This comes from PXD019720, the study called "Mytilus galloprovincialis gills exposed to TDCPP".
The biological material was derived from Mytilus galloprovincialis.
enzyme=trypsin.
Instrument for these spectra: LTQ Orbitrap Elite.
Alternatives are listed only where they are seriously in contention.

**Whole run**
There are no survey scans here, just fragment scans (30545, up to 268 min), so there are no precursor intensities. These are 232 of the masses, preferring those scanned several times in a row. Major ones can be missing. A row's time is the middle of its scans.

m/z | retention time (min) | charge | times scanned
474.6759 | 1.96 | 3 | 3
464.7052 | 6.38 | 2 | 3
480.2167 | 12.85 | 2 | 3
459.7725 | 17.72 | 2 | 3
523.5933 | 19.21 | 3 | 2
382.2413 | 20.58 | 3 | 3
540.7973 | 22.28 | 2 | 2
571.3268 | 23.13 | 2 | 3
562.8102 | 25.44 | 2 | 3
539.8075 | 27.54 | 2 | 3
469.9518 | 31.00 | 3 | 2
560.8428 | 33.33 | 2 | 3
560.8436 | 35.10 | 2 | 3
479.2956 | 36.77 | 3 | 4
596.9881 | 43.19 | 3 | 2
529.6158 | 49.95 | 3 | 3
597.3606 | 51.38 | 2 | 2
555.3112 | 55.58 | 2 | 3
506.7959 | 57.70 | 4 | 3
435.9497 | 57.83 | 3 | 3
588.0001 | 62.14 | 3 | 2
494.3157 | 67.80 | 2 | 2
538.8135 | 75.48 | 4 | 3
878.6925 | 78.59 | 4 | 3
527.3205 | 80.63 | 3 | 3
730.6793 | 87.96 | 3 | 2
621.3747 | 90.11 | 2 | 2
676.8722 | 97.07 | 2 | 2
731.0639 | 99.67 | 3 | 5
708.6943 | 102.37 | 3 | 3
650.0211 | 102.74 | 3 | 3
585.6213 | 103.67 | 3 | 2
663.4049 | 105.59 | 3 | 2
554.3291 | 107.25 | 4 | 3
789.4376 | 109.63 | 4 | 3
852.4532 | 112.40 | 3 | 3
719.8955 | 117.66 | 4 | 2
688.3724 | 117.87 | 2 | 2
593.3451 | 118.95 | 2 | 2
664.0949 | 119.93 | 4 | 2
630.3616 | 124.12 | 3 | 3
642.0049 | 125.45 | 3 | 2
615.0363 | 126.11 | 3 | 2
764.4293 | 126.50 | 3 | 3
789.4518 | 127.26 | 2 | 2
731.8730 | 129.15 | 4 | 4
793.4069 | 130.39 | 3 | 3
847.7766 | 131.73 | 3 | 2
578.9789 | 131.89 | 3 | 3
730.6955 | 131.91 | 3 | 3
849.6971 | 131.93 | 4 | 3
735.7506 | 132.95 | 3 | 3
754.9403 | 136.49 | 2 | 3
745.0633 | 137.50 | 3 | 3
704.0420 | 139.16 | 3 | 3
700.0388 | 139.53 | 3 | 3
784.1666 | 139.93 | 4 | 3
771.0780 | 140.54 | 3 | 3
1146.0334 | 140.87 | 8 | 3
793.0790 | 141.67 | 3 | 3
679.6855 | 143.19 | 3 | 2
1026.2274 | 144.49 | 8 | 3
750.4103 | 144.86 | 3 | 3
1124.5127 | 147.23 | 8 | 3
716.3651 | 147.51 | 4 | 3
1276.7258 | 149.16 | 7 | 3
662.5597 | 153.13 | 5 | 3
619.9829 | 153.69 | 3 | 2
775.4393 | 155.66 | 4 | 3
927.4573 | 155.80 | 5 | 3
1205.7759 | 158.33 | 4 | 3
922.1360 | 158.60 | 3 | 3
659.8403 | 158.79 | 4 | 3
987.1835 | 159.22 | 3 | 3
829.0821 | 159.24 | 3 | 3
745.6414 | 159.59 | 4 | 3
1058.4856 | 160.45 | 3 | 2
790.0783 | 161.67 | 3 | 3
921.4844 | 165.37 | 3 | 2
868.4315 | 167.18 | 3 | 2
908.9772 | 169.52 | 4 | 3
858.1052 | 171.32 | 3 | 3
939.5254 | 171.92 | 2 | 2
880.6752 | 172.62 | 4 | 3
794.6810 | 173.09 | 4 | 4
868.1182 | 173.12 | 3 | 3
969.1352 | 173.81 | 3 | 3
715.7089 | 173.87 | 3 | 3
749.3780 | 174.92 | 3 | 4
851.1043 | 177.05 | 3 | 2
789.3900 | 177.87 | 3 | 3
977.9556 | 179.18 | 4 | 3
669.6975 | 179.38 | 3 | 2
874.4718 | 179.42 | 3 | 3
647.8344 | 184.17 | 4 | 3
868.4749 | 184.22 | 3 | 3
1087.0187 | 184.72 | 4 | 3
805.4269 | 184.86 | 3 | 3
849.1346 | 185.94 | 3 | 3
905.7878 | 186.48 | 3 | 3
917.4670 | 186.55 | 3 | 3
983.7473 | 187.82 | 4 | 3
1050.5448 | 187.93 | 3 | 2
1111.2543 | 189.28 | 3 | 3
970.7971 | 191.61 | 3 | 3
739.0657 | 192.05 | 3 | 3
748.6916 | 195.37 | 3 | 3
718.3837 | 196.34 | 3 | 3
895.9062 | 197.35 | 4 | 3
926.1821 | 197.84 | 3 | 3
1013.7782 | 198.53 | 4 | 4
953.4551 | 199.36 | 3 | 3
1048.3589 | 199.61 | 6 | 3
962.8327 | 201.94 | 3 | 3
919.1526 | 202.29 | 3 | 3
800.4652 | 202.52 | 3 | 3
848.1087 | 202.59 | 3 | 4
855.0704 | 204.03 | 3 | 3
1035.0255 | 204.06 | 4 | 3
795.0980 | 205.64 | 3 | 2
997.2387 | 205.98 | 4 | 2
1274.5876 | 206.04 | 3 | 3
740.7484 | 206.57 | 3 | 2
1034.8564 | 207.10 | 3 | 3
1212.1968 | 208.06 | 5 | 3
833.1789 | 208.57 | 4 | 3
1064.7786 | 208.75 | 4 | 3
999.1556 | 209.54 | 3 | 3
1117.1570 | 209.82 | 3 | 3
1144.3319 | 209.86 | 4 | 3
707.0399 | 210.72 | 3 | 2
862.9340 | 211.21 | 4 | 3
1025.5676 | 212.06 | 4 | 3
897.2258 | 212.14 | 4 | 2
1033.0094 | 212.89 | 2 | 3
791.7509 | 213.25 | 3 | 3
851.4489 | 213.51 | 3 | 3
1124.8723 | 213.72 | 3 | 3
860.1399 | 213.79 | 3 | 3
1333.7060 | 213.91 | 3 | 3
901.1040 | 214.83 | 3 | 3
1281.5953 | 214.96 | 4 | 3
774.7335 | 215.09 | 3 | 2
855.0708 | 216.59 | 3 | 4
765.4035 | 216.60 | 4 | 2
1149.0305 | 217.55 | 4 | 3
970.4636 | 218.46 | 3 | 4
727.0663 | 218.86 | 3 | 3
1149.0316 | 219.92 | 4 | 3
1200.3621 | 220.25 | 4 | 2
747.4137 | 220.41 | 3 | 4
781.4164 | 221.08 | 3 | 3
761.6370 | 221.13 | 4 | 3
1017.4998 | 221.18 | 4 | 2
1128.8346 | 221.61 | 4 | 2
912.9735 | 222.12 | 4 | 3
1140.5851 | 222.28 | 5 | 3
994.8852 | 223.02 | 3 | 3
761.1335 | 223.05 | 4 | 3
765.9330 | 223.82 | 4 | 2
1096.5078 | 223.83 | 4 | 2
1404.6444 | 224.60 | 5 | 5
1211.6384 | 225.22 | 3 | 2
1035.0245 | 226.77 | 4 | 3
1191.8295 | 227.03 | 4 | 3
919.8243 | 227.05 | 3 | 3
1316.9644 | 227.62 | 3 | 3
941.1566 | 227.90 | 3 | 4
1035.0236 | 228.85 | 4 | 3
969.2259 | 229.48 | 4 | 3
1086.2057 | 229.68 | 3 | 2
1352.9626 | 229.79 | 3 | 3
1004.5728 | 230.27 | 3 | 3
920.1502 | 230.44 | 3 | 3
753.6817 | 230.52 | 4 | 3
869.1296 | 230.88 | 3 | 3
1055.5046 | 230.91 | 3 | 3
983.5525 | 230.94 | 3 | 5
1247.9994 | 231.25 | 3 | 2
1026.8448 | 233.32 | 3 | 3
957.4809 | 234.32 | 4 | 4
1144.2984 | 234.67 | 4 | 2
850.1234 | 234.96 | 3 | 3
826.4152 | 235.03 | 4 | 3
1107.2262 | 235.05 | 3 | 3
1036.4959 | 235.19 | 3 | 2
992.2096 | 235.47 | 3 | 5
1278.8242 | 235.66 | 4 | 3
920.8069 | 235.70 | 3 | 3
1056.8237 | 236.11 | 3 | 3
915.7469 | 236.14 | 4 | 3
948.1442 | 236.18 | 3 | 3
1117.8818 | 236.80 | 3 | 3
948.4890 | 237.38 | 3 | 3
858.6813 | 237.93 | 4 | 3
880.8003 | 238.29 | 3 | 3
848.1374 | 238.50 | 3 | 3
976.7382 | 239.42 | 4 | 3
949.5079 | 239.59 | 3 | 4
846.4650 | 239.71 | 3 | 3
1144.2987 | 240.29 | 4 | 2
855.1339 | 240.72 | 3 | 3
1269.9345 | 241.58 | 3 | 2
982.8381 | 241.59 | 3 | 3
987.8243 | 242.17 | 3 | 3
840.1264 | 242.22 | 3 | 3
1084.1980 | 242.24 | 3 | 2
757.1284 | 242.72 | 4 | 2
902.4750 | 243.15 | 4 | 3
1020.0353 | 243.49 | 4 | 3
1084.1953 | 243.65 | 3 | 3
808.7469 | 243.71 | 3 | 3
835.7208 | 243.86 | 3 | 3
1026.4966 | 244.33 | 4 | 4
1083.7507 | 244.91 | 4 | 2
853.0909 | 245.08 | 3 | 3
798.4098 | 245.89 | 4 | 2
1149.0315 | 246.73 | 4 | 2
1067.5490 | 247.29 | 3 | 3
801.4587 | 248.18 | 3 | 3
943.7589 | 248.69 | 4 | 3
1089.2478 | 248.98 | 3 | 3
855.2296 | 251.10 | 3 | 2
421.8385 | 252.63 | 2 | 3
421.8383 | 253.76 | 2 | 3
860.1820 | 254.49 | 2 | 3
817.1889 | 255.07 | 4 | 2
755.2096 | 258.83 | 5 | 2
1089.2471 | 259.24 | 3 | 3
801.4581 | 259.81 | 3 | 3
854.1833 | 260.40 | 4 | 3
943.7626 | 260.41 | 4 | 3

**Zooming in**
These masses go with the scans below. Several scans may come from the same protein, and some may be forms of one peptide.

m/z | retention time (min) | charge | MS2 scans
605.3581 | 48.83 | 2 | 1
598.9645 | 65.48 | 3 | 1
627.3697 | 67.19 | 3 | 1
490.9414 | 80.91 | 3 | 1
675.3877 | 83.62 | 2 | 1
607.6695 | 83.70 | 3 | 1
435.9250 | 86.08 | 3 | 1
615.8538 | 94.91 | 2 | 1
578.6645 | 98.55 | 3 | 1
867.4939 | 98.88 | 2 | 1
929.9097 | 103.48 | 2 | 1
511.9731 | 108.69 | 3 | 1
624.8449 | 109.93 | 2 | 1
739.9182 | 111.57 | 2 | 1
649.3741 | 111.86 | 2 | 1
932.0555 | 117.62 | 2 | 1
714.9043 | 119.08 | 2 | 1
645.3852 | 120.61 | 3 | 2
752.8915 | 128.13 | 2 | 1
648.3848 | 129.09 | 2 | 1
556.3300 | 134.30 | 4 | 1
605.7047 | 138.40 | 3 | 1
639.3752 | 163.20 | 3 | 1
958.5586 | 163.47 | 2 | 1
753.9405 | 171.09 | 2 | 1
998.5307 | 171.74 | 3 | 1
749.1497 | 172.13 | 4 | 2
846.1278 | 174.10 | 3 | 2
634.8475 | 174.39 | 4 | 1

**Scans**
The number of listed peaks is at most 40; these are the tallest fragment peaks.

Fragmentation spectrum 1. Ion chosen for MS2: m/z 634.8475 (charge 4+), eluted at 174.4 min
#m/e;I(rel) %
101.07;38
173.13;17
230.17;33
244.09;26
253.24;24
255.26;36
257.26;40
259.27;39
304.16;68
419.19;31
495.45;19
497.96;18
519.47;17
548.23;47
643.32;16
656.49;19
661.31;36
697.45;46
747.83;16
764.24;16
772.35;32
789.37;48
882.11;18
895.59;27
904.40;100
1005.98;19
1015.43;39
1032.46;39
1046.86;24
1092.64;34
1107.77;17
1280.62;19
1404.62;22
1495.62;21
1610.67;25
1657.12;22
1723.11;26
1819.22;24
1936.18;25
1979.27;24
Top candidate: (+229.16)-AK(+229.16)FDATLVSLQDQLEDER
Assignment confidence: 90%
Source protein: Uncharacterized protein (MGAL_10B077567, A0A8B6HIV7)
Peak identities: 101.07 (immonium Q) | 230.17 (cleaved tag) | 244.09 (internal QD) | 304.16 (y2) | 419.19 (y3) | 548.23 (y4) | 661.31 (y5) | 772.35 (y6-NH3) | 789.37 (y6) | 904.40 (y7) | 1015.43 (y8-NH3) | 1032.46 (y8) | 1092.64 (b6)

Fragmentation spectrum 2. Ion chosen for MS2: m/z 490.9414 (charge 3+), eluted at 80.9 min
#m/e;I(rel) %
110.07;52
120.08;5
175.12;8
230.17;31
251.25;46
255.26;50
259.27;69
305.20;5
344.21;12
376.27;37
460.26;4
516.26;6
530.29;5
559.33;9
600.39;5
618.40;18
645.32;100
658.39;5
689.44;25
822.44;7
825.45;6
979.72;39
Top candidate: (+229.16)-NWDHAEIK(+229.16)
Assignment confidence: 99%
Source protein: PFL domain-containing protein (MGAL_10B084225, A0A8B6H7L8)
Peak identities: 110.07 (immonium H) | 230.17 (cleaved tag) | 344.21 (b1) | 376.27 (y1) | 530.29 (b2) | 600.39 (y3-H2O) | 618.40 (y3) | 645.32 (b3) | 689.44 (y4)

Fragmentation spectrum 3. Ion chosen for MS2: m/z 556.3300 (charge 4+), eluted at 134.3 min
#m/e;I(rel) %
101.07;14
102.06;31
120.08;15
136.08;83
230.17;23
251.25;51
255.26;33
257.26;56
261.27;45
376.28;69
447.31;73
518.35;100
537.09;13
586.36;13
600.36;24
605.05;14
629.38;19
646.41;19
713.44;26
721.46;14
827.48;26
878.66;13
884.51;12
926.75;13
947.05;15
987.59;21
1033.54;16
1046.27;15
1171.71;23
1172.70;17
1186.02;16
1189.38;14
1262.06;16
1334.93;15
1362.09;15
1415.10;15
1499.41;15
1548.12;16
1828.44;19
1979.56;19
Top candidate: (+229.16)-K(+229.16)AEAELAYELQAAK(+229.16)
Assignment confidence: 90%
Source protein: Flotillin (MGAL_10B055719, A0A8B6CV11)
Peak identities: 101.07 (immonium Q) | 102.06 (immonium E) | 136.08 (immonium Y) | 230.17 (cleaved tag) | 376.28 (y1) | 447.31 (y2) | 518.35 (y3) | 586.36 (b7 2+) | 629.38 (y4-NH3) | 646.41 (y4) | 987.59 (b5) | 1171.71 (b7)

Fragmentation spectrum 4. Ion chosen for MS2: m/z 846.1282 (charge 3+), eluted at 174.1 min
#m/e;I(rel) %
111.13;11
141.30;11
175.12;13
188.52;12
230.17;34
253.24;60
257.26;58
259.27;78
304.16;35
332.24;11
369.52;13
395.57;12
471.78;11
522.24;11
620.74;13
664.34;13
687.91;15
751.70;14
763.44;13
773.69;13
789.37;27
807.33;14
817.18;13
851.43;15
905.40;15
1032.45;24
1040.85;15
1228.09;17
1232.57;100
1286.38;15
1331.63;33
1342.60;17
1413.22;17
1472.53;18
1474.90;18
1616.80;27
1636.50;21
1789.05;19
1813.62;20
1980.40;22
Same neutral mass as scan 1, at another charge and at about the same time. The peaks in common include that scan's y2, y6 and y8.
Top candidate: (+229.16)-AK(+229.16)FDATLVSLQDQLEDER
Assignment confidence: 90%
Source protein: Uncharacterized protein (MGAL_10B077567, A0A8B6HIV7)
Peak identities: 175.12 (y1) | 230.17 (cleaved tag) | 304.16 (y2) | 789.37 (y6) | 1032.45 (y8) | 1232.57 (y10) | 1331.63 (y11) | 1616.80 (y14)

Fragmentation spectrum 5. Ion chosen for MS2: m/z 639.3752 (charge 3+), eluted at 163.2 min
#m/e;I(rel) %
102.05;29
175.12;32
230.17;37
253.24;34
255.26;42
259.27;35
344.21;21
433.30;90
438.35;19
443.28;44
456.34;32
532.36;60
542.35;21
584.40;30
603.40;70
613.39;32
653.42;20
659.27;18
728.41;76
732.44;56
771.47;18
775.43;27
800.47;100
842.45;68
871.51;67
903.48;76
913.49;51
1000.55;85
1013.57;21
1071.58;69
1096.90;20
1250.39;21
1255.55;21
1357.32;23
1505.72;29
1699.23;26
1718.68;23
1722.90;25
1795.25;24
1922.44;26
Top candidate: (+229.16)-LIGASEAEAIEAVGK(+229.16)
Assignment confidence: 99%
Source protein: Flotillin (MGAL_10B055719, A0A8B6CV11)
Peak identities: 102.05 (immonium E) | 230.17 (cleaved tag) | 433.30 (y2) | 456.34 (b2) | 532.36 (y3) | 584.40 (b4) | 603.40 (y4) | 653.42 (b5-H2O) | 732.44 (y5) | 800.47 (b6) | 871.51 (b7) | 1000.55 (b8) | 1071.58 (b9)

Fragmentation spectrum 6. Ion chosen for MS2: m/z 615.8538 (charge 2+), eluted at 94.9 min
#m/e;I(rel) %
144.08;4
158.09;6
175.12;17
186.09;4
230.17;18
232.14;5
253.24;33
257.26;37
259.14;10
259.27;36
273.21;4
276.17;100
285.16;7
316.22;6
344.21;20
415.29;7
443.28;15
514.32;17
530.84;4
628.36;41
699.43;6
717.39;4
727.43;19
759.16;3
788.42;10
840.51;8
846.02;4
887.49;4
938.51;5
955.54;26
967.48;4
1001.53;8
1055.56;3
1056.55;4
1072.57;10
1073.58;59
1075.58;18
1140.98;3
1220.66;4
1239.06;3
Top candidate: (+229.16)-NVANVLDTR
Assignment confidence: 99%
Source protein: Uncharacterized protein (MGAL_10B077567, A0A8B6HIV7)
Peak identities: 158.09 (y1-NH3) | 175.12 (y1) | 186.09 (internal AN) | 230.17 (cleaved tag) | 259.14 (y2-NH3) | 276.17 (y2) | 285.16 (internal VAN) | 316.22 (a1) | 344.21 (b1) | 415.29 (a2) | 443.28 (b2) | 514.32 (b3) | 628.36 (b4) | 699.43 (a5) | 717.39 (y6) | 727.43 (b5) | 788.42 (y7) | 840.51 (b6) | 887.49 (y8) | 938.51 (b7-NH3) | 955.54 (b7)

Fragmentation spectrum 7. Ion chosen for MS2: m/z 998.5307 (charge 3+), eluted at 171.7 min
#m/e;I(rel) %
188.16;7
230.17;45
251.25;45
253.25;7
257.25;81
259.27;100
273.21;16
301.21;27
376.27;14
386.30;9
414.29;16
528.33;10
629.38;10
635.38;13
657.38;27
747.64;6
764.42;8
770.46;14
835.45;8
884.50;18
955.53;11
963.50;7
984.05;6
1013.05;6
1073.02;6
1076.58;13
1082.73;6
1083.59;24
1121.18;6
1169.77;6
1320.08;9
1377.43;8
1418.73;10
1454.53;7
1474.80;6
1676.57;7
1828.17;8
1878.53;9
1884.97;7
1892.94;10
Top candidate: (+229.16)-AINELNAQYATEVDRIQAEMQK(+229.16)
Assignment confidence: 99%
Source protein: Uncharacterized protein (MGAL_10B077567, A0A8B6HIV7)
Peak identities: 230.17 (cleaved tag) | 273.21 (a1) | 301.21 (b1) | 376.27 (y1) | 386.30 (a2) | 414.29 (b2) | 528.33 (b3) | 629.38 (a4) | 635.38 (y3) | 657.38 (b4) | 764.42 (y4) | 770.46 (b5) | 835.45 (y5) | 884.50 (b6) | 955.53 (b7) | 963.50 (y6) | 1076.58 (y7) | 1083.59 (b8) | 1418.73 (b11)

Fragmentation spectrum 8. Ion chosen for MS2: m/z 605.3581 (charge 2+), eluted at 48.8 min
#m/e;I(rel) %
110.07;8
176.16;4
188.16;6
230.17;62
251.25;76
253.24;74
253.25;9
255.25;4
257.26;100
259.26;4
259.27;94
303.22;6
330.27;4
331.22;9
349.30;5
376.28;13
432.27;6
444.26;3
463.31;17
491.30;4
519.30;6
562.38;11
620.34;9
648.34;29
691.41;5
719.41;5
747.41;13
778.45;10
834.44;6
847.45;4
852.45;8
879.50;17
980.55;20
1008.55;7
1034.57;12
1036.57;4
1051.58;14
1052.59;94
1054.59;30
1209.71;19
Top candidate: (+229.16)-TTSEVSK(+229.16)
Assignment confidence: 95%
Source protein: Flotillin (MGAL_10B055719, A0A8B6CV11)
Peak identities: 230.17 (cleaved tag) | 303.22 (a1) | 331.22 (b1) | 376.28 (y1) | 432.27 (b2) | 463.31 (y2) | 491.30 (a3) | 519.30 (b3) | 562.38 (y3) | 620.34 (a4) | 648.34 (b4) | 691.41 (y4) | 719.41 (a5) | 747.41 (b5) | 778.45 (y5) | 834.44 (b6) | 879.50 (y6) | 1209.71 (precursor)

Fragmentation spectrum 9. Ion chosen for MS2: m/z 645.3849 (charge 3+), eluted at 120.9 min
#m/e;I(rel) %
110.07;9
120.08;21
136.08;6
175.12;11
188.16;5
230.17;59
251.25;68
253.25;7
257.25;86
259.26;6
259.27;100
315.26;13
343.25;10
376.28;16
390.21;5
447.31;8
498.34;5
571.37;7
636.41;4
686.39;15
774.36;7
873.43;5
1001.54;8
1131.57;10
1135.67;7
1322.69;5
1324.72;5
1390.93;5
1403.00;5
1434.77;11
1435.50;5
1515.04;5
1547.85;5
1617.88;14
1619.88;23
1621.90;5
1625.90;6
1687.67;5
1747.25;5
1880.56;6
Top candidate: (+229.16)-IIDDLSDEK(+229.16)AK(+229.16)
Assignment confidence: 90%
Source protein: Uncharacterized protein (MGAL_10B077567, A0A8B6HIV7)
Peak identities: 230.17 (cleaved tag) | 315.26 (a1) | 343.25 (b1) | 376.28 (y1) | 447.31 (y2) | 571.37 (b3) | 686.39 (b4) | 1001.54 (b7) | 1135.67 (y6)

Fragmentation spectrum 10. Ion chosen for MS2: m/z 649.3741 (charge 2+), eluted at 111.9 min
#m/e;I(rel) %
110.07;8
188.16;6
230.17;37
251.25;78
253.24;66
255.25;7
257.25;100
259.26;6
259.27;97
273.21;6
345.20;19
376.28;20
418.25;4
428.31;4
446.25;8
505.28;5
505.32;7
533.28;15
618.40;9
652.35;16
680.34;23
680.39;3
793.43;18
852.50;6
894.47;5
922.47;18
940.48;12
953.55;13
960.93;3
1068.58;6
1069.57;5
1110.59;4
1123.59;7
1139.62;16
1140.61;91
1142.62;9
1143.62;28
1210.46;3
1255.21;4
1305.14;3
Top candidate: (+229.16)-DTSFLEK(+229.16)
Assignment confidence: 99%
Source protein: Flotillin (MGAL_10B055719, A0A8B6CV11)
Peak identities: 230.17 (cleaved tag) | 345.20 (b1) | 376.28 (y1) | 418.25 (a2) | 446.25 (b2) | 505.28 (a3) | 505.32 (y2) | 533.28 (b3) | 618.40 (y3) | 652.35 (a4) | 680.34 (b4) | 793.43 (b5) | 852.50 (y5) | 894.47 (a6) | 922.47 (b6) | 953.55 (y6)

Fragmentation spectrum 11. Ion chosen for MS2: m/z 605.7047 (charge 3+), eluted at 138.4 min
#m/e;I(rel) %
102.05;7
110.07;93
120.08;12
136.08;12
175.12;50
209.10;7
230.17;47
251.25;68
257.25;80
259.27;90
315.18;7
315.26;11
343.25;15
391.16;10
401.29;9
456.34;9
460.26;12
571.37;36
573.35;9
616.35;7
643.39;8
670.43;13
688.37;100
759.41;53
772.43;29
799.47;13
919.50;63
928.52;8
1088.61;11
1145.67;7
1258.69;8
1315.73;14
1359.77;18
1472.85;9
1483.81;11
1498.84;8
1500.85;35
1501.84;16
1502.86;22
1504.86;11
Top candidate: (+229.16)-LIDVEEK(+229.16)EILR
Assignment confidence: 99%
Source protein: Flotillin (MGAL_10B055719, A0A8B6CV11)
Peak identities: 102.05 (immonium E) | 175.12 (y1) | 230.17 (cleaved tag) | 315.26 (a1) | 343.25 (b1) | 401.29 (y3) | 456.34 (b2) | 571.37 (b3) | 616.35 (internal EEK(+229.16)) | 643.39 (b7 2+) | 670.43 (b4) | 799.47 (b5) | 928.52 (b6) | 1145.67 (y7) | 1359.77 (y9) | 1472.85 (y10)

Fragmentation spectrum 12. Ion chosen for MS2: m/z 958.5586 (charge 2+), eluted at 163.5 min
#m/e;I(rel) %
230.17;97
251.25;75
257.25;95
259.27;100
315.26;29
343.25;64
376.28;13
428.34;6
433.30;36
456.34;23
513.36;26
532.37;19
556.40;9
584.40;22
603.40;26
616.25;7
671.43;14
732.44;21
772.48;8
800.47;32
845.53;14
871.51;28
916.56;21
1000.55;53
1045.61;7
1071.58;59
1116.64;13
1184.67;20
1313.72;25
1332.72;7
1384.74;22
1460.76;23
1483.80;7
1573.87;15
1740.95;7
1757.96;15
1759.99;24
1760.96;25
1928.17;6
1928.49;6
The same neutral mass as scan 5, at another charge and at about the same time. Recurring here: that scan's b6, b7, b8, b9, y2, y3, y4 and y5.
Top candidate: (+229.16)-LIGASEAEAIEAVGK(+229.16)
Assignment confidence: 99%
Source protein: Flotillin (MGAL_10B055719, A0A8B6CV11)
Peak identities: 230.17 (cleaved tag) | 315.26 (a1) | 343.25 (b1) | 376.28 (y1) | 428.34 (a2) | 433.30 (y2) | 456.34 (b2) | 513.36 (b3) | 532.37 (y3) | 556.40 (a4) | 584.40 (b4) | 603.40 (y4) | 671.43 (b5) | 732.44 (y5) | 772.48 (a6) | 800.47 (b6) | 845.53 (y6) | 871.51 (b7) | 916.56 (y7) | 1000.55 (b8) | 1045.61 (y8) | 1071.58 (b9) | 1116.64 (y9) | 1184.67 (b10) | 1313.72 (b11) | 1332.72 (y11) | 1384.74 (b12) | 1460.76 (y13) | 1573.87 (y14)

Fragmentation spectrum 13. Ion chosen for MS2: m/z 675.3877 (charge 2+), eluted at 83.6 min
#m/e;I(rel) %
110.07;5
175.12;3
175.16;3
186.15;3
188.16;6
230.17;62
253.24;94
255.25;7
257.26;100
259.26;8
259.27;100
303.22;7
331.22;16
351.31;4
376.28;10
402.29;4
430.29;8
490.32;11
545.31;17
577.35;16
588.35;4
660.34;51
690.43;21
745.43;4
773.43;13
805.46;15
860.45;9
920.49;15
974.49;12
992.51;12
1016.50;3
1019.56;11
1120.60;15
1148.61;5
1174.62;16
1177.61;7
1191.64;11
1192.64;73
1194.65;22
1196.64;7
Top candidate: (+229.16)-TVDDLSNK(+229.16)
Assignment confidence: 99%
Source protein: Uncharacterized protein (MGAL_10B077567, A0A8B6HIV7)
Peak identities: 230.17 (cleaved tag) | 303.22 (a1) | 331.22 (b1) | 376.28 (y1) | 402.29 (a2) | 430.29 (b2) | 490.32 (y2) | 545.31 (b3) | 577.35 (y3) | 660.34 (b4) | 690.43 (y4) | 745.43 (a5) | 773.43 (b5) | 805.46 (y5) | 860.45 (b6) | 920.49 (y6) | 974.49 (b7) | 1019.56 (y7)

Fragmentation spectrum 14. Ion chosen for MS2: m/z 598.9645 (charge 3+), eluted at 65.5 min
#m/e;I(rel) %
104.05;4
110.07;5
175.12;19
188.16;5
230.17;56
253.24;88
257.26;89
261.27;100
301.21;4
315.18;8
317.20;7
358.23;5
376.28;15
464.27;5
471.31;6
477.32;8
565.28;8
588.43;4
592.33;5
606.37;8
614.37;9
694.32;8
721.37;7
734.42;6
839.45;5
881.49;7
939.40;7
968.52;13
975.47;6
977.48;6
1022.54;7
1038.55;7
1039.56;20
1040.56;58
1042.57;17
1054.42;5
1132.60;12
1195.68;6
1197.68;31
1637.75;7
Top candidate: (+229.16)-AGLNRDNMETMSAR
Assignment confidence: 90%
Source protein: Uncharacterized protein (MGAL_10B077567, A0A8B6HIV7)
Peak identities: 104.05 (immonium M) | 175.12 (y1) | 230.17 (cleaved tag) | 301.21 (b1) | 315.18 (y3-H2O) | 358.23 (b2) | 471.31 (b3) | 565.28 (y5) | 694.32 (y6) | 839.45 (b6-NH3) | 939.40 (y8) | 1054.42 (y9)

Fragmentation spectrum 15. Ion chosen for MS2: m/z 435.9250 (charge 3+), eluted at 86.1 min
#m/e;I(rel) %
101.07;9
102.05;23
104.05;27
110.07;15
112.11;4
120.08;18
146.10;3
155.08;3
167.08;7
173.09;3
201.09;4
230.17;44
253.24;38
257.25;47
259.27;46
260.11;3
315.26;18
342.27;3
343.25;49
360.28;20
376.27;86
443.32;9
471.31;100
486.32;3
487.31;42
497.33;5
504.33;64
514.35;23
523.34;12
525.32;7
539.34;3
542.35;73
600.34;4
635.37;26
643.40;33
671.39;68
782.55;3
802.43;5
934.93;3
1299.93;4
Top candidate: (+229.16)-IQAEMQK(+229.16)
Assignment confidence: 99%
Source protein: Uncharacterized protein (MGAL_10B077567, A0A8B6HIV7)
Peak identities: 101.07 (immonium Q) | 102.05 (immonium E) | 104.05 (immonium M) | 173.09 (internal AE-CO) | 201.09 (internal AE) | 230.17 (cleaved tag) | 260.11 (internal MQ) | 315.26 (a1) | 343.25 (b1) | 376.27 (y1) | 443.32 (a2) | 471.31 (b2) | 486.32 (y2-H2O) | 487.31 (y2-NH3) | 504.33 (y2) | 514.35 (a3) | 525.32 (b3-NH3) | 542.35 (b3) | 635.37 (y3) | 643.40 (a4) | 671.39 (b4) | 802.43 (b5)

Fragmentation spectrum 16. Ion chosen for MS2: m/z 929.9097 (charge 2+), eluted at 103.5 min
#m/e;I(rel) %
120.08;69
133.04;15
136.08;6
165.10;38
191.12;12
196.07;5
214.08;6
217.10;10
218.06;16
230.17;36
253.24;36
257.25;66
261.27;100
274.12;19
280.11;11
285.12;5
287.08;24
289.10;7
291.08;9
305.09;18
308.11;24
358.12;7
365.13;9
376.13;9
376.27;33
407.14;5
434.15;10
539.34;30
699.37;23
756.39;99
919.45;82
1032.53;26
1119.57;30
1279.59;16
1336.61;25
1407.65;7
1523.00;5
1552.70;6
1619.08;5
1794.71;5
Top candidate: FC(+57.02)GSAGC(+57.02)SLYGC(+57.02)YK(+229.16)
Assignment confidence: 99%
Source protein: Myticin C (mync_MYTGA, A7DWX0)
Peak identities: 120.08 (immonium F) | 133.04 (immonium C(cam)) | 136.08 (immonium Y) | 218.06 (internal C(+57.02)G) | 230.17 (cleaved tag) | 280.11 (a2) | 287.08 (internal C(+57.02)GS-H2O) | 289.10 (internal AGC(+57.02)) | 305.09 (internal C(+57.02)GS) | 308.11 (b2) | 365.13 (b3) | 376.13 (internal C(+57.02)GSA) | 376.27 (y1) | 434.15 (b4-H2O) | 539.34 (y2) | 699.37 (y3) | 756.39 (y4) | 919.45 (y5) | 1032.53 (y6) | 1119.57 (y7) | 1279.59 (y8) | 1336.61 (y9) | 1407.65 (y10)

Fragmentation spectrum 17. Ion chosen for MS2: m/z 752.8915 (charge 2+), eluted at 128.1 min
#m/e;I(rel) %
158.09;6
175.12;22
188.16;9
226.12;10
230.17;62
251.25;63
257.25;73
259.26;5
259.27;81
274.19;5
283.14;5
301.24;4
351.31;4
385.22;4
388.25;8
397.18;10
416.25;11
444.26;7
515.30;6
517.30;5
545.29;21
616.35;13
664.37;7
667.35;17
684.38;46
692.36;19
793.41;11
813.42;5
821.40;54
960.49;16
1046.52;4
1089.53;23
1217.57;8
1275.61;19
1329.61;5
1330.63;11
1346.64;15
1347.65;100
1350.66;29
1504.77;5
Top candidate: (+229.16)-WEFEPQGNIR
Assignment confidence: 99%
Source protein: H(+)-transporting two-sector ATPase (MGAL_10B024598, A0A8B6EUI4)
Peak identities: 158.09 (y1-NH3) | 175.12 (y1) | 230.17 (cleaved tag) | 283.14 (internal PQG) | 385.22 (y3-NH3) | 388.25 (a1) | 397.18 (internal PQGN) | 416.25 (b1) | 517.30 (a2) | 545.29 (b2) | 664.37 (a3) | 667.35 (y6-NH3) | 684.38 (y6) | 692.36 (b3) | 793.41 (a4) | 813.42 (y7) | 821.40 (b4) | 960.49 (y8) | 1046.52 (b6) | 1089.53 (y9) | 1217.57 (b8) | 1504.77 (precursor)

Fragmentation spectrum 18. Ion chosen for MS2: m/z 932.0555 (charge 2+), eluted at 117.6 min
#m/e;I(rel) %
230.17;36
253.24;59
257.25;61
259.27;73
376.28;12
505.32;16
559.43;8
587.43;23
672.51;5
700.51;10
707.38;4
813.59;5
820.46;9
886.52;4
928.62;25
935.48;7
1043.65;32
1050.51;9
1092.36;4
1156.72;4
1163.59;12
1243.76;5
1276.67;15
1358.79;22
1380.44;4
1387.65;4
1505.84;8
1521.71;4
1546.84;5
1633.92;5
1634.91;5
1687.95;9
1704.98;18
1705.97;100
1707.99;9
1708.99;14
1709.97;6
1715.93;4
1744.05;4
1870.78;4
Top candidate: (+229.16)-K(+229.16)IIDDLSDEK(+229.16)
Assignment confidence: 99%
Source protein: Uncharacterized protein (MGAL_10B077567, A0A8B6HIV7)
Peak identities: 230.17 (cleaved tag) | 376.28 (y1) | 505.32 (y2) | 559.43 (a1) | 587.43 (b1) | 672.51 (a2) | 700.51 (b2) | 707.38 (y4) | 813.59 (b3) | 820.46 (y5) | 928.62 (b4) | 935.48 (y6) | 1043.65 (b5) | 1050.51 (y7) | 1156.72 (b6) | 1163.59 (y8) | 1243.76 (b7) | 1276.67 (y9) | 1358.79 (b8)

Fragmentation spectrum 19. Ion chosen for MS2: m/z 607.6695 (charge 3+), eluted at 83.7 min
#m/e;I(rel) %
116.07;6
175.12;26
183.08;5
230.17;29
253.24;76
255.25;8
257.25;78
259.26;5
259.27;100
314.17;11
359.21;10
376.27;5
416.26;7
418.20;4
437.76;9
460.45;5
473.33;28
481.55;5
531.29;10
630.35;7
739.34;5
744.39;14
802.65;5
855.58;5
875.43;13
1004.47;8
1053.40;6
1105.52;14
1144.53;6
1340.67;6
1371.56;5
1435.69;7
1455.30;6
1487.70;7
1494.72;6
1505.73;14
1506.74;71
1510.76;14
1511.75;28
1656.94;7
Top candidate: (+229.16)-EK(+229.16)TEMNVLNER
Assignment confidence: 99%
Source protein: Uncharacterized protein (MGAL_10B077567, A0A8B6HIV7)
Peak identities: 175.12 (y1) | 230.17 (cleaved tag) | 359.21 (b1) | 418.20 (y3) | 531.29 (y4) | 630.35 (y5) | 744.39 (y6) | 875.43 (y7) | 1004.47 (y8) | 1105.52 (y9)

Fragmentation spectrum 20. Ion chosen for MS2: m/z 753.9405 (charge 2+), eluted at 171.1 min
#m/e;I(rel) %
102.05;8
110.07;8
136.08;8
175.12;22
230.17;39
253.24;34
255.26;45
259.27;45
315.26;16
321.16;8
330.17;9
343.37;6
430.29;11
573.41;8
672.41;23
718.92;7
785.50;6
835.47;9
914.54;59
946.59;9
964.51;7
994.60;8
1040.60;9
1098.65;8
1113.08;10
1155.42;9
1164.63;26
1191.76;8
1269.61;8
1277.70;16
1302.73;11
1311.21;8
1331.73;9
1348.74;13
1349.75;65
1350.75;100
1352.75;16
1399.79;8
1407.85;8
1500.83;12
Top candidate: (+229.16)-LSLELEIAAYR
Assignment confidence: 99%
Source protein: Uncharacterized protein (MGAL_10B077567, A0A8B6HIV7)
Peak identities: 102.05 (immonium E) | 136.08 (immonium Y) | 175.12 (y1) | 230.17 (cleaved tag) | 315.26 (a1) | 321.16 (y2-NH3) | 330.17 (internal SLE) | 430.29 (b2) | 672.41 (b4) | 785.50 (b5) | 835.47 (y7) | 914.54 (b6) | 964.51 (y8) | 1098.65 (b8) | 1164.63 (y10)

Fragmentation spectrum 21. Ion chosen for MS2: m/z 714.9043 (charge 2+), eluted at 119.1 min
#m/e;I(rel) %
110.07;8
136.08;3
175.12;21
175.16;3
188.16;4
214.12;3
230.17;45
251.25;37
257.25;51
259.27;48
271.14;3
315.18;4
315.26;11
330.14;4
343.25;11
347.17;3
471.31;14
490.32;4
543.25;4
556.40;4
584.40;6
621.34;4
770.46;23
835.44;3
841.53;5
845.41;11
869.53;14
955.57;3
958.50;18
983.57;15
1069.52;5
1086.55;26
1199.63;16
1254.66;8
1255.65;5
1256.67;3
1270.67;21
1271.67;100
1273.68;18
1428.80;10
Top candidate: (+229.16)-LQLEGVNVGDR
Assignment confidence: 99%
Source protein: Tetratricopeptide repeat protein 38 (MGAL_10B018054, A0A8B6HK16)
Peak identities: 175.12 (y1) | 230.17 (cleaved tag) | 271.14 (internal GVN) | 315.26 (a1) | 330.14 (y3-NH3) | 343.25 (b1) | 347.17 (y3) | 471.31 (b2) | 543.25 (y5-NH3) | 556.40 (a3) | 584.40 (b3) | 770.46 (b5) | 841.53 (a6) | 845.41 (y8) | 869.53 (b6) | 958.50 (y9) | 983.57 (b7) | 1069.52 (y10-NH3) | 1086.55 (y10) | 1428.80 (precursor)

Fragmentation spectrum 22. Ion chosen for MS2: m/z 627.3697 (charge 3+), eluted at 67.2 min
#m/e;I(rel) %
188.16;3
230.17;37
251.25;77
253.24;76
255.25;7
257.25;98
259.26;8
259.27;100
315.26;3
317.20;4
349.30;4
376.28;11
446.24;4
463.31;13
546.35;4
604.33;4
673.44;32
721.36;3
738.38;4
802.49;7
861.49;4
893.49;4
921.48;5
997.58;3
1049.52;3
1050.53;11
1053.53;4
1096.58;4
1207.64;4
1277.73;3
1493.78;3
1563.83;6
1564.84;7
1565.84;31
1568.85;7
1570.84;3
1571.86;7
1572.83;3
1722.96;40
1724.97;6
Top candidate: (+229.16)-SETSSK(+229.16)EPLSK(+229.16)
Assignment confidence: 90%
Source protein: Ubiquitin-like domain-containing protein (MGAL_10B082077, A0A8B6D7V7)
Peak identities: 230.17 (cleaved tag) | 317.20 (b1) | 376.28 (y1) | 446.24 (b2) | 463.31 (y2) | 604.33 (b7 2+) | 673.44 (y4) | 721.36 (b5) | 802.49 (y5)

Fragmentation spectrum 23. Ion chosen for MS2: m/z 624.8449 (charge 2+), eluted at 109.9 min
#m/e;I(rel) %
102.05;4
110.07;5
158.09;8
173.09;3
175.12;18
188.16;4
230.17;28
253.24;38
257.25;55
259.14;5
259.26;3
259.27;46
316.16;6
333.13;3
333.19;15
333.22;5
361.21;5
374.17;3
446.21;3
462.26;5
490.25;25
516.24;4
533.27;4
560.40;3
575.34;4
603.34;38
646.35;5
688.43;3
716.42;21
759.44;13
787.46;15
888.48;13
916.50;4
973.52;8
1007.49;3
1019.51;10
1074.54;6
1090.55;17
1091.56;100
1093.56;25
Top candidate: (+229.16)-MELIAEGTR
Assignment confidence: 99%
Source protein: Flotillin (MGAL_10B055719, A0A8B6CV11)
Peak identities: 102.05 (immonium E) | 158.09 (y1-NH3) | 175.12 (y1) | 230.17 (cleaved tag) | 259.14 (y2-NH3) | 316.16 (y3-NH3) | 333.19 (y3) | 333.22 (a1) | 361.21 (b1) | 462.26 (a2) | 490.25 (b2) | 516.24 (y5-NH3) | 533.27 (y5) | 575.34 (a3) | 603.34 (b3) | 646.35 (y6) | 688.43 (a4) | 716.42 (b4) | 759.44 (y7) | 787.46 (b5) | 888.48 (y8) | 916.50 (b6) | 973.52 (b7)

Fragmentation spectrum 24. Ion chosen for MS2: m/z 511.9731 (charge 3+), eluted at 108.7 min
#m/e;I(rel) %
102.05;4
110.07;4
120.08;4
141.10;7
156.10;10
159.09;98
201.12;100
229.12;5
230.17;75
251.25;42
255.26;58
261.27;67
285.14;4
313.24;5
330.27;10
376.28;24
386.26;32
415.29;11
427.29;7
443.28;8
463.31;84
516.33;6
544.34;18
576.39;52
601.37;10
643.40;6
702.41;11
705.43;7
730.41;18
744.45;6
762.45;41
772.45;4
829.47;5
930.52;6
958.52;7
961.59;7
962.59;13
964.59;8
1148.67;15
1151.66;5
Top candidate: DIWK(+229.16)GEISK(+229.16)
Assignment confidence: 99%
Source protein: Uncharacterized protein (MGAL_10B077567, A0A8B6HIV7)
Peak identities: 102.05 (immonium E) | 159.09 (immonium W) | 201.12 (a2) | 229.12 (b2) | 230.17 (cleaved tag) | 376.28 (y1) | 415.29 (internal K(+229.16)G) | 463.31 (y2) | 544.34 (internal WK(+229.16)) | 576.39 (y3) | 601.37 (internal WK(+229.16)G) | 705.43 (y4) | 730.41 (internal WK(+229.16)GE) | 744.45 (y5-H2O) | 762.45 (y5) | 829.47 (b5) | 930.52 (a6) | 958.52 (b6)

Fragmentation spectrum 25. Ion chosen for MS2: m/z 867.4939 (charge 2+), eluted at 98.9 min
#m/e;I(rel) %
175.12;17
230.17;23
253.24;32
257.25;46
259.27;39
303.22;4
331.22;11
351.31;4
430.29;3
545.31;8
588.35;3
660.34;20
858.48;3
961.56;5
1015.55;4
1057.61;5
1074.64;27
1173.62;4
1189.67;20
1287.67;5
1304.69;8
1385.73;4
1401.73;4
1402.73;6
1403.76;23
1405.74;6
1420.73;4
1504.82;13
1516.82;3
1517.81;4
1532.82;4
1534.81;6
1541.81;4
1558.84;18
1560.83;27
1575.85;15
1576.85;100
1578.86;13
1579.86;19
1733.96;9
Against scan 13, this peptide measures about 384.21 Da heavier. Shared peaks include that scan's b1, b2, b3 and b4. Shifted by that mass: scan 13's y3 to 961.56 (y6 here), y4 to 1074.64 (y7 here), y5 to 1189.67 (y8 here), y6 to 1304.69 (y9 here), y7 to 1403.76 (y10 here).
Top candidate: (+229.16)-TVDDLSNK(+229.16)IDR
Assignment confidence: 99%
Source protein: Uncharacterized protein (MGAL_10B077567, A0A8B6HIV7)
Peak identities: 175.12 (y1) | 230.17 (cleaved tag) | 303.22 (a1) | 331.22 (b1) | 430.29 (b2) | 545.31 (b3) | 660.34 (b4) | 858.48 (precursor-H2O 2+) | 961.56 (y6) | 1057.61 (y7-NH3) | 1074.64 (y7) | 1189.67 (y8) | 1287.67 (y9-NH3) | 1304.69 (y9) | 1403.76 (y10)

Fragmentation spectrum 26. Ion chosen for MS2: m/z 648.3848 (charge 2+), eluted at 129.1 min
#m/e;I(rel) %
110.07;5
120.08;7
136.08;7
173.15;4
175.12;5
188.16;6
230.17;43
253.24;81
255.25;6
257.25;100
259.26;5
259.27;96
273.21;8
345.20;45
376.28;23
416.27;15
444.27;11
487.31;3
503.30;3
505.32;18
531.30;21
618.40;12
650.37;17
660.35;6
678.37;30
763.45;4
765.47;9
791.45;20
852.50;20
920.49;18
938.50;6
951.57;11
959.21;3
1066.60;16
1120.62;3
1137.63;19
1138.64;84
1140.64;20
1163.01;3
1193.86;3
Top candidate: (+229.16)-DVSFLEK(+229.16)
Assignment confidence: 99%
Source protein: a variant or close relative of Flotillin (MGAL_10B055719, A0A8B6CV11)
Peak identities: 120.08 (immonium F) | 230.17 (cleaved tag) | 345.20 (b1) | 376.28 (y1) | 416.27 (a2) | 444.27 (b2) | 487.31 (y2-H2O) | 503.30 (a3) | 505.32 (y2) | 531.30 (b3) | 618.40 (y3) | 650.37 (a4) | 660.35 (b4-H2O) | 678.37 (b4) | 765.47 (y4) | 791.45 (b5) | 852.50 (y5) | 920.49 (b6) | 951.57 (y6)

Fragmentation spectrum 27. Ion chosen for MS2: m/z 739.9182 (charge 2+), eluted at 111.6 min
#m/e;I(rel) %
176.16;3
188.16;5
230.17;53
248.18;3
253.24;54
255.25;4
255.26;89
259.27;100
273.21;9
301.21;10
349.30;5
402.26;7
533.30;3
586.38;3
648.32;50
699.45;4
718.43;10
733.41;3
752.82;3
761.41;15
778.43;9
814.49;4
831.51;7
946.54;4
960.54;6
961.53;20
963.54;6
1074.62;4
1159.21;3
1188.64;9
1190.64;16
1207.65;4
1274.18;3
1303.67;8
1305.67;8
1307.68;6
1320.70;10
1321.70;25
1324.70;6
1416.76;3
Top candidate: (+229.16)-ATMDIK(+229.16)IDN
Assignment confidence: 98%
Source protein: Uncharacterized protein (MGAL_10B077567, A0A8B6HIV7)
Peak identities: 230.17 (cleaved tag) | 273.21 (a1) | 301.21 (b1) | 402.26 (b2) | 533.30 (b3) | 648.32 (b4) | 718.43 (y4) | 733.41 (a5) | 761.41 (b5) | 814.49 (y5-NH3) | 831.51 (y5) | 946.54 (y6)

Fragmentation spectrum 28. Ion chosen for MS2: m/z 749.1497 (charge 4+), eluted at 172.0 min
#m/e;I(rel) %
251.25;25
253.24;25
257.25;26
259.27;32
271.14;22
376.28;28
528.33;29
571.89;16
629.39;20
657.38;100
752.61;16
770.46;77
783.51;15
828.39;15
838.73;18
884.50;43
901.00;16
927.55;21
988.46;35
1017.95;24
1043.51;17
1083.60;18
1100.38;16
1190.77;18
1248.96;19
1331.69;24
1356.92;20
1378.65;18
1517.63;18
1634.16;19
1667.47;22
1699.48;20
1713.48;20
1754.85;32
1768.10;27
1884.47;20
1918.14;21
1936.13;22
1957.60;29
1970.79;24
Same neutral mass as scan 7, at another charge and at about the same time. The peaks in common include scan 7's b3, b4, b5, b6, b8 and y1.
Top candidate: (+229.16)-AINELNAQYATEVDRIQAEMQK(+229.16)
Assignment confidence: 90%
Source protein: Uncharacterized protein (MGAL_10B077567, A0A8B6HIV7)
Peak identities: 376.28 (y1) | 528.33 (b3) | 629.39 (a4) | 657.38 (b4) | 770.46 (b5) | 884.50 (b6) | 1083.60 (b8)

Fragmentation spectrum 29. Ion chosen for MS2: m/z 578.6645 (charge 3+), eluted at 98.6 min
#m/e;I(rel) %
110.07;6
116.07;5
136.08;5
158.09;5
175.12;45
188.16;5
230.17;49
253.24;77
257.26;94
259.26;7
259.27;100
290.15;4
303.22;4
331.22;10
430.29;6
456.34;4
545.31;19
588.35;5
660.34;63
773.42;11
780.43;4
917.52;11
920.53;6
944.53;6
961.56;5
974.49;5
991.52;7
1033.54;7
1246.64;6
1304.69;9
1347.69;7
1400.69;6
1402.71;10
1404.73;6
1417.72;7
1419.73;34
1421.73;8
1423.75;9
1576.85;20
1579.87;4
Same neutral mass as scan 25, at another charge and at about the same time. Recurring here: scan 25's b1, b2, b3, b4, y1, y6 and y9.
Top candidate: (+229.16)-TVDDLSNK(+229.16)IDR
Assignment confidence: 99%
Source protein: Uncharacterized protein (MGAL_10B077567, A0A8B6HIV7)
Peak identities: 158.09 (y1-NH3) | 175.12 (y1) | 230.17 (cleaved tag) | 290.15 (y2) | 303.22 (a1) | 331.22 (b1) | 430.29 (b2) | 545.31 (b3) | 660.34 (b4) | 773.42 (b5) | 780.43 (b10 2+) | 944.53 (y6-NH3) | 961.56 (y6) | 974.49 (b7) | 1304.69 (y9)

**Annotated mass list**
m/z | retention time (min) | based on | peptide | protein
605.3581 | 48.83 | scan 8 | (+229.16)-TTSEVSK(+229.16) | Flotillin (A0A8B6CV11)
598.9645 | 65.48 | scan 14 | (+229.16)-AGLNRDNMETMSAR | Uncharacterized protein (A0A8B6HIV7)
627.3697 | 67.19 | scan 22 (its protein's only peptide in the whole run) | (+229.16)-SETSSK(+229.16)EPLSK(+229.16) | Ubiquitin-like domain-containing protein (A0A8B6D7V7) (rests on one peptide)
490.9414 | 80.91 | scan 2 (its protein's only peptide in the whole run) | (+229.16)-NWDHAEIK(+229.16) | PFL domain-containing protein (A0A8B6H7L8) (rests on one peptide)
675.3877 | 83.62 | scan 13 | (+229.16)-TVDDLSNK(+229.16) | Uncharacterized protein (A0A8B6HIV7)
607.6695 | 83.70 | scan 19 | (+229.16)-EK(+229.16)TEMNVLNER | Uncharacterized protein (A0A8B6HIV7)
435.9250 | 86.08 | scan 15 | (+229.16)-IQAEMQK(+229.16) | Uncharacterized protein (A0A8B6HIV7)
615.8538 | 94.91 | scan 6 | (+229.16)-NVANVLDTR | Uncharacterized protein (A0A8B6HIV7)
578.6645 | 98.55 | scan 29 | (+229.16)-TVDDLSNK(+229.16)IDR | Uncharacterized protein (A0A8B6HIV7)
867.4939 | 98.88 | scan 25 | (+229.16)-TVDDLSNK(+229.16)IDR | Uncharacterized protein (A0A8B6HIV7)
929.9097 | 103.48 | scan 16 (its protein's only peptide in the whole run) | FC(+57.02)GSAGC(+57.02)SLYGC(+57.02)YK(+229.16) | Myticin C (A7DWX0) (rests on one peptide)
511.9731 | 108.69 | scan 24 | DIWK(+229.16)GEISK(+229.16) | Uncharacterized protein (A0A8B6HIV7)
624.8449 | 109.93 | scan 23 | (+229.16)-MELIAEGTR | Flotillin (A0A8B6CV11)
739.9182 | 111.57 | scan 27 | (+229.16)-ATMDIK(+229.16)IDN | Uncharacterized protein (A0A8B6HIV7)
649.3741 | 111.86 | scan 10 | (+229.16)-DTSFLEK(+229.16) | Flotillin (A0A8B6CV11)
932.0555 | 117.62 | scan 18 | (+229.16)-K(+229.16)IIDDLSDEK(+229.16) | Uncharacterized protein (A0A8B6HIV7)
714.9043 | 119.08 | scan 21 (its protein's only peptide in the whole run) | (+229.16)-LQLEGVNVGDR | Tetratricopeptide repeat protein 38 (A0A8B6HK16) (rests on one peptide)
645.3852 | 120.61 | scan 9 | (+229.16)-IIDDLSDEK(+229.16)AK(+229.16) | Uncharacterized protein (A0A8B6HIV7)
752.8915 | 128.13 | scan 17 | (+229.16)-WEFEPQGNIR | H(+)-transporting two-sector ATPase (A0A8B6EUI4)
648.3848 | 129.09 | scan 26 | (+229.16)-DVSFLEK(+229.16) | a variant or close relative of Flotillin (A0A8B6CV11)
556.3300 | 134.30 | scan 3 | (+229.16)-K(+229.16)AEAELAYELQAAK(+229.16) | Flotillin (A0A8B6CV11)
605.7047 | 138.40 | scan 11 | (+229.16)-LIDVEEK(+229.16)EILR | Flotillin (A0A8B6CV11)
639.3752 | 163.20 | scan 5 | (+229.16)-LIGASEAEAIEAVGK(+229.16) | Flotillin (A0A8B6CV11)
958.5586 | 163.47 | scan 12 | (+229.16)-LIGASEAEAIEAVGK(+229.16) | Flotillin (A0A8B6CV11)
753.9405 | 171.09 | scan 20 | (+229.16)-LSLELEIAAYR | Uncharacterized protein (A0A8B6HIV7)
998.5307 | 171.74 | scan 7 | (+229.16)-AINELNAQYATEVDRIQAEMQK(+229.16) | Uncharacterized protein (A0A8B6HIV7)
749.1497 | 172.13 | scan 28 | (+229.16)-AINELNAQYATEVDRIQAEMQK(+229.16) | Uncharacterized protein (A0A8B6HIV7)
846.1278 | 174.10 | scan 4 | (+229.16)-AK(+229.16)FDATLVSLQDQLEDER | Uncharacterized protein (A0A8B6HIV7)
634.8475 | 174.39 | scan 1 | (+229.16)-AK(+229.16)FDATLVSLQDQLEDER | Uncharacterized protein (A0A8B6HIV7)

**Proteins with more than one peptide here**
- Scans 1, 4, 6, 7, 9, 13, 14, 15, 18, 19, 20, 24, 25, 27, 28 and 29: 13 peptides of Uncharacterized protein (MGAL_10B077567, A0A8B6HIV7). These scans cover residues 70-78, 81-91, 140-167, 176-186, 282-312, 323-336, 414-424 and 582-590 of its 590 residues.
- Scans 3, 5, 8, 10, 11, 12, 23 and 26: 7 peptides of Flotillin (MGAL_10B055719, A0A8B6CV11) or of its close relatives.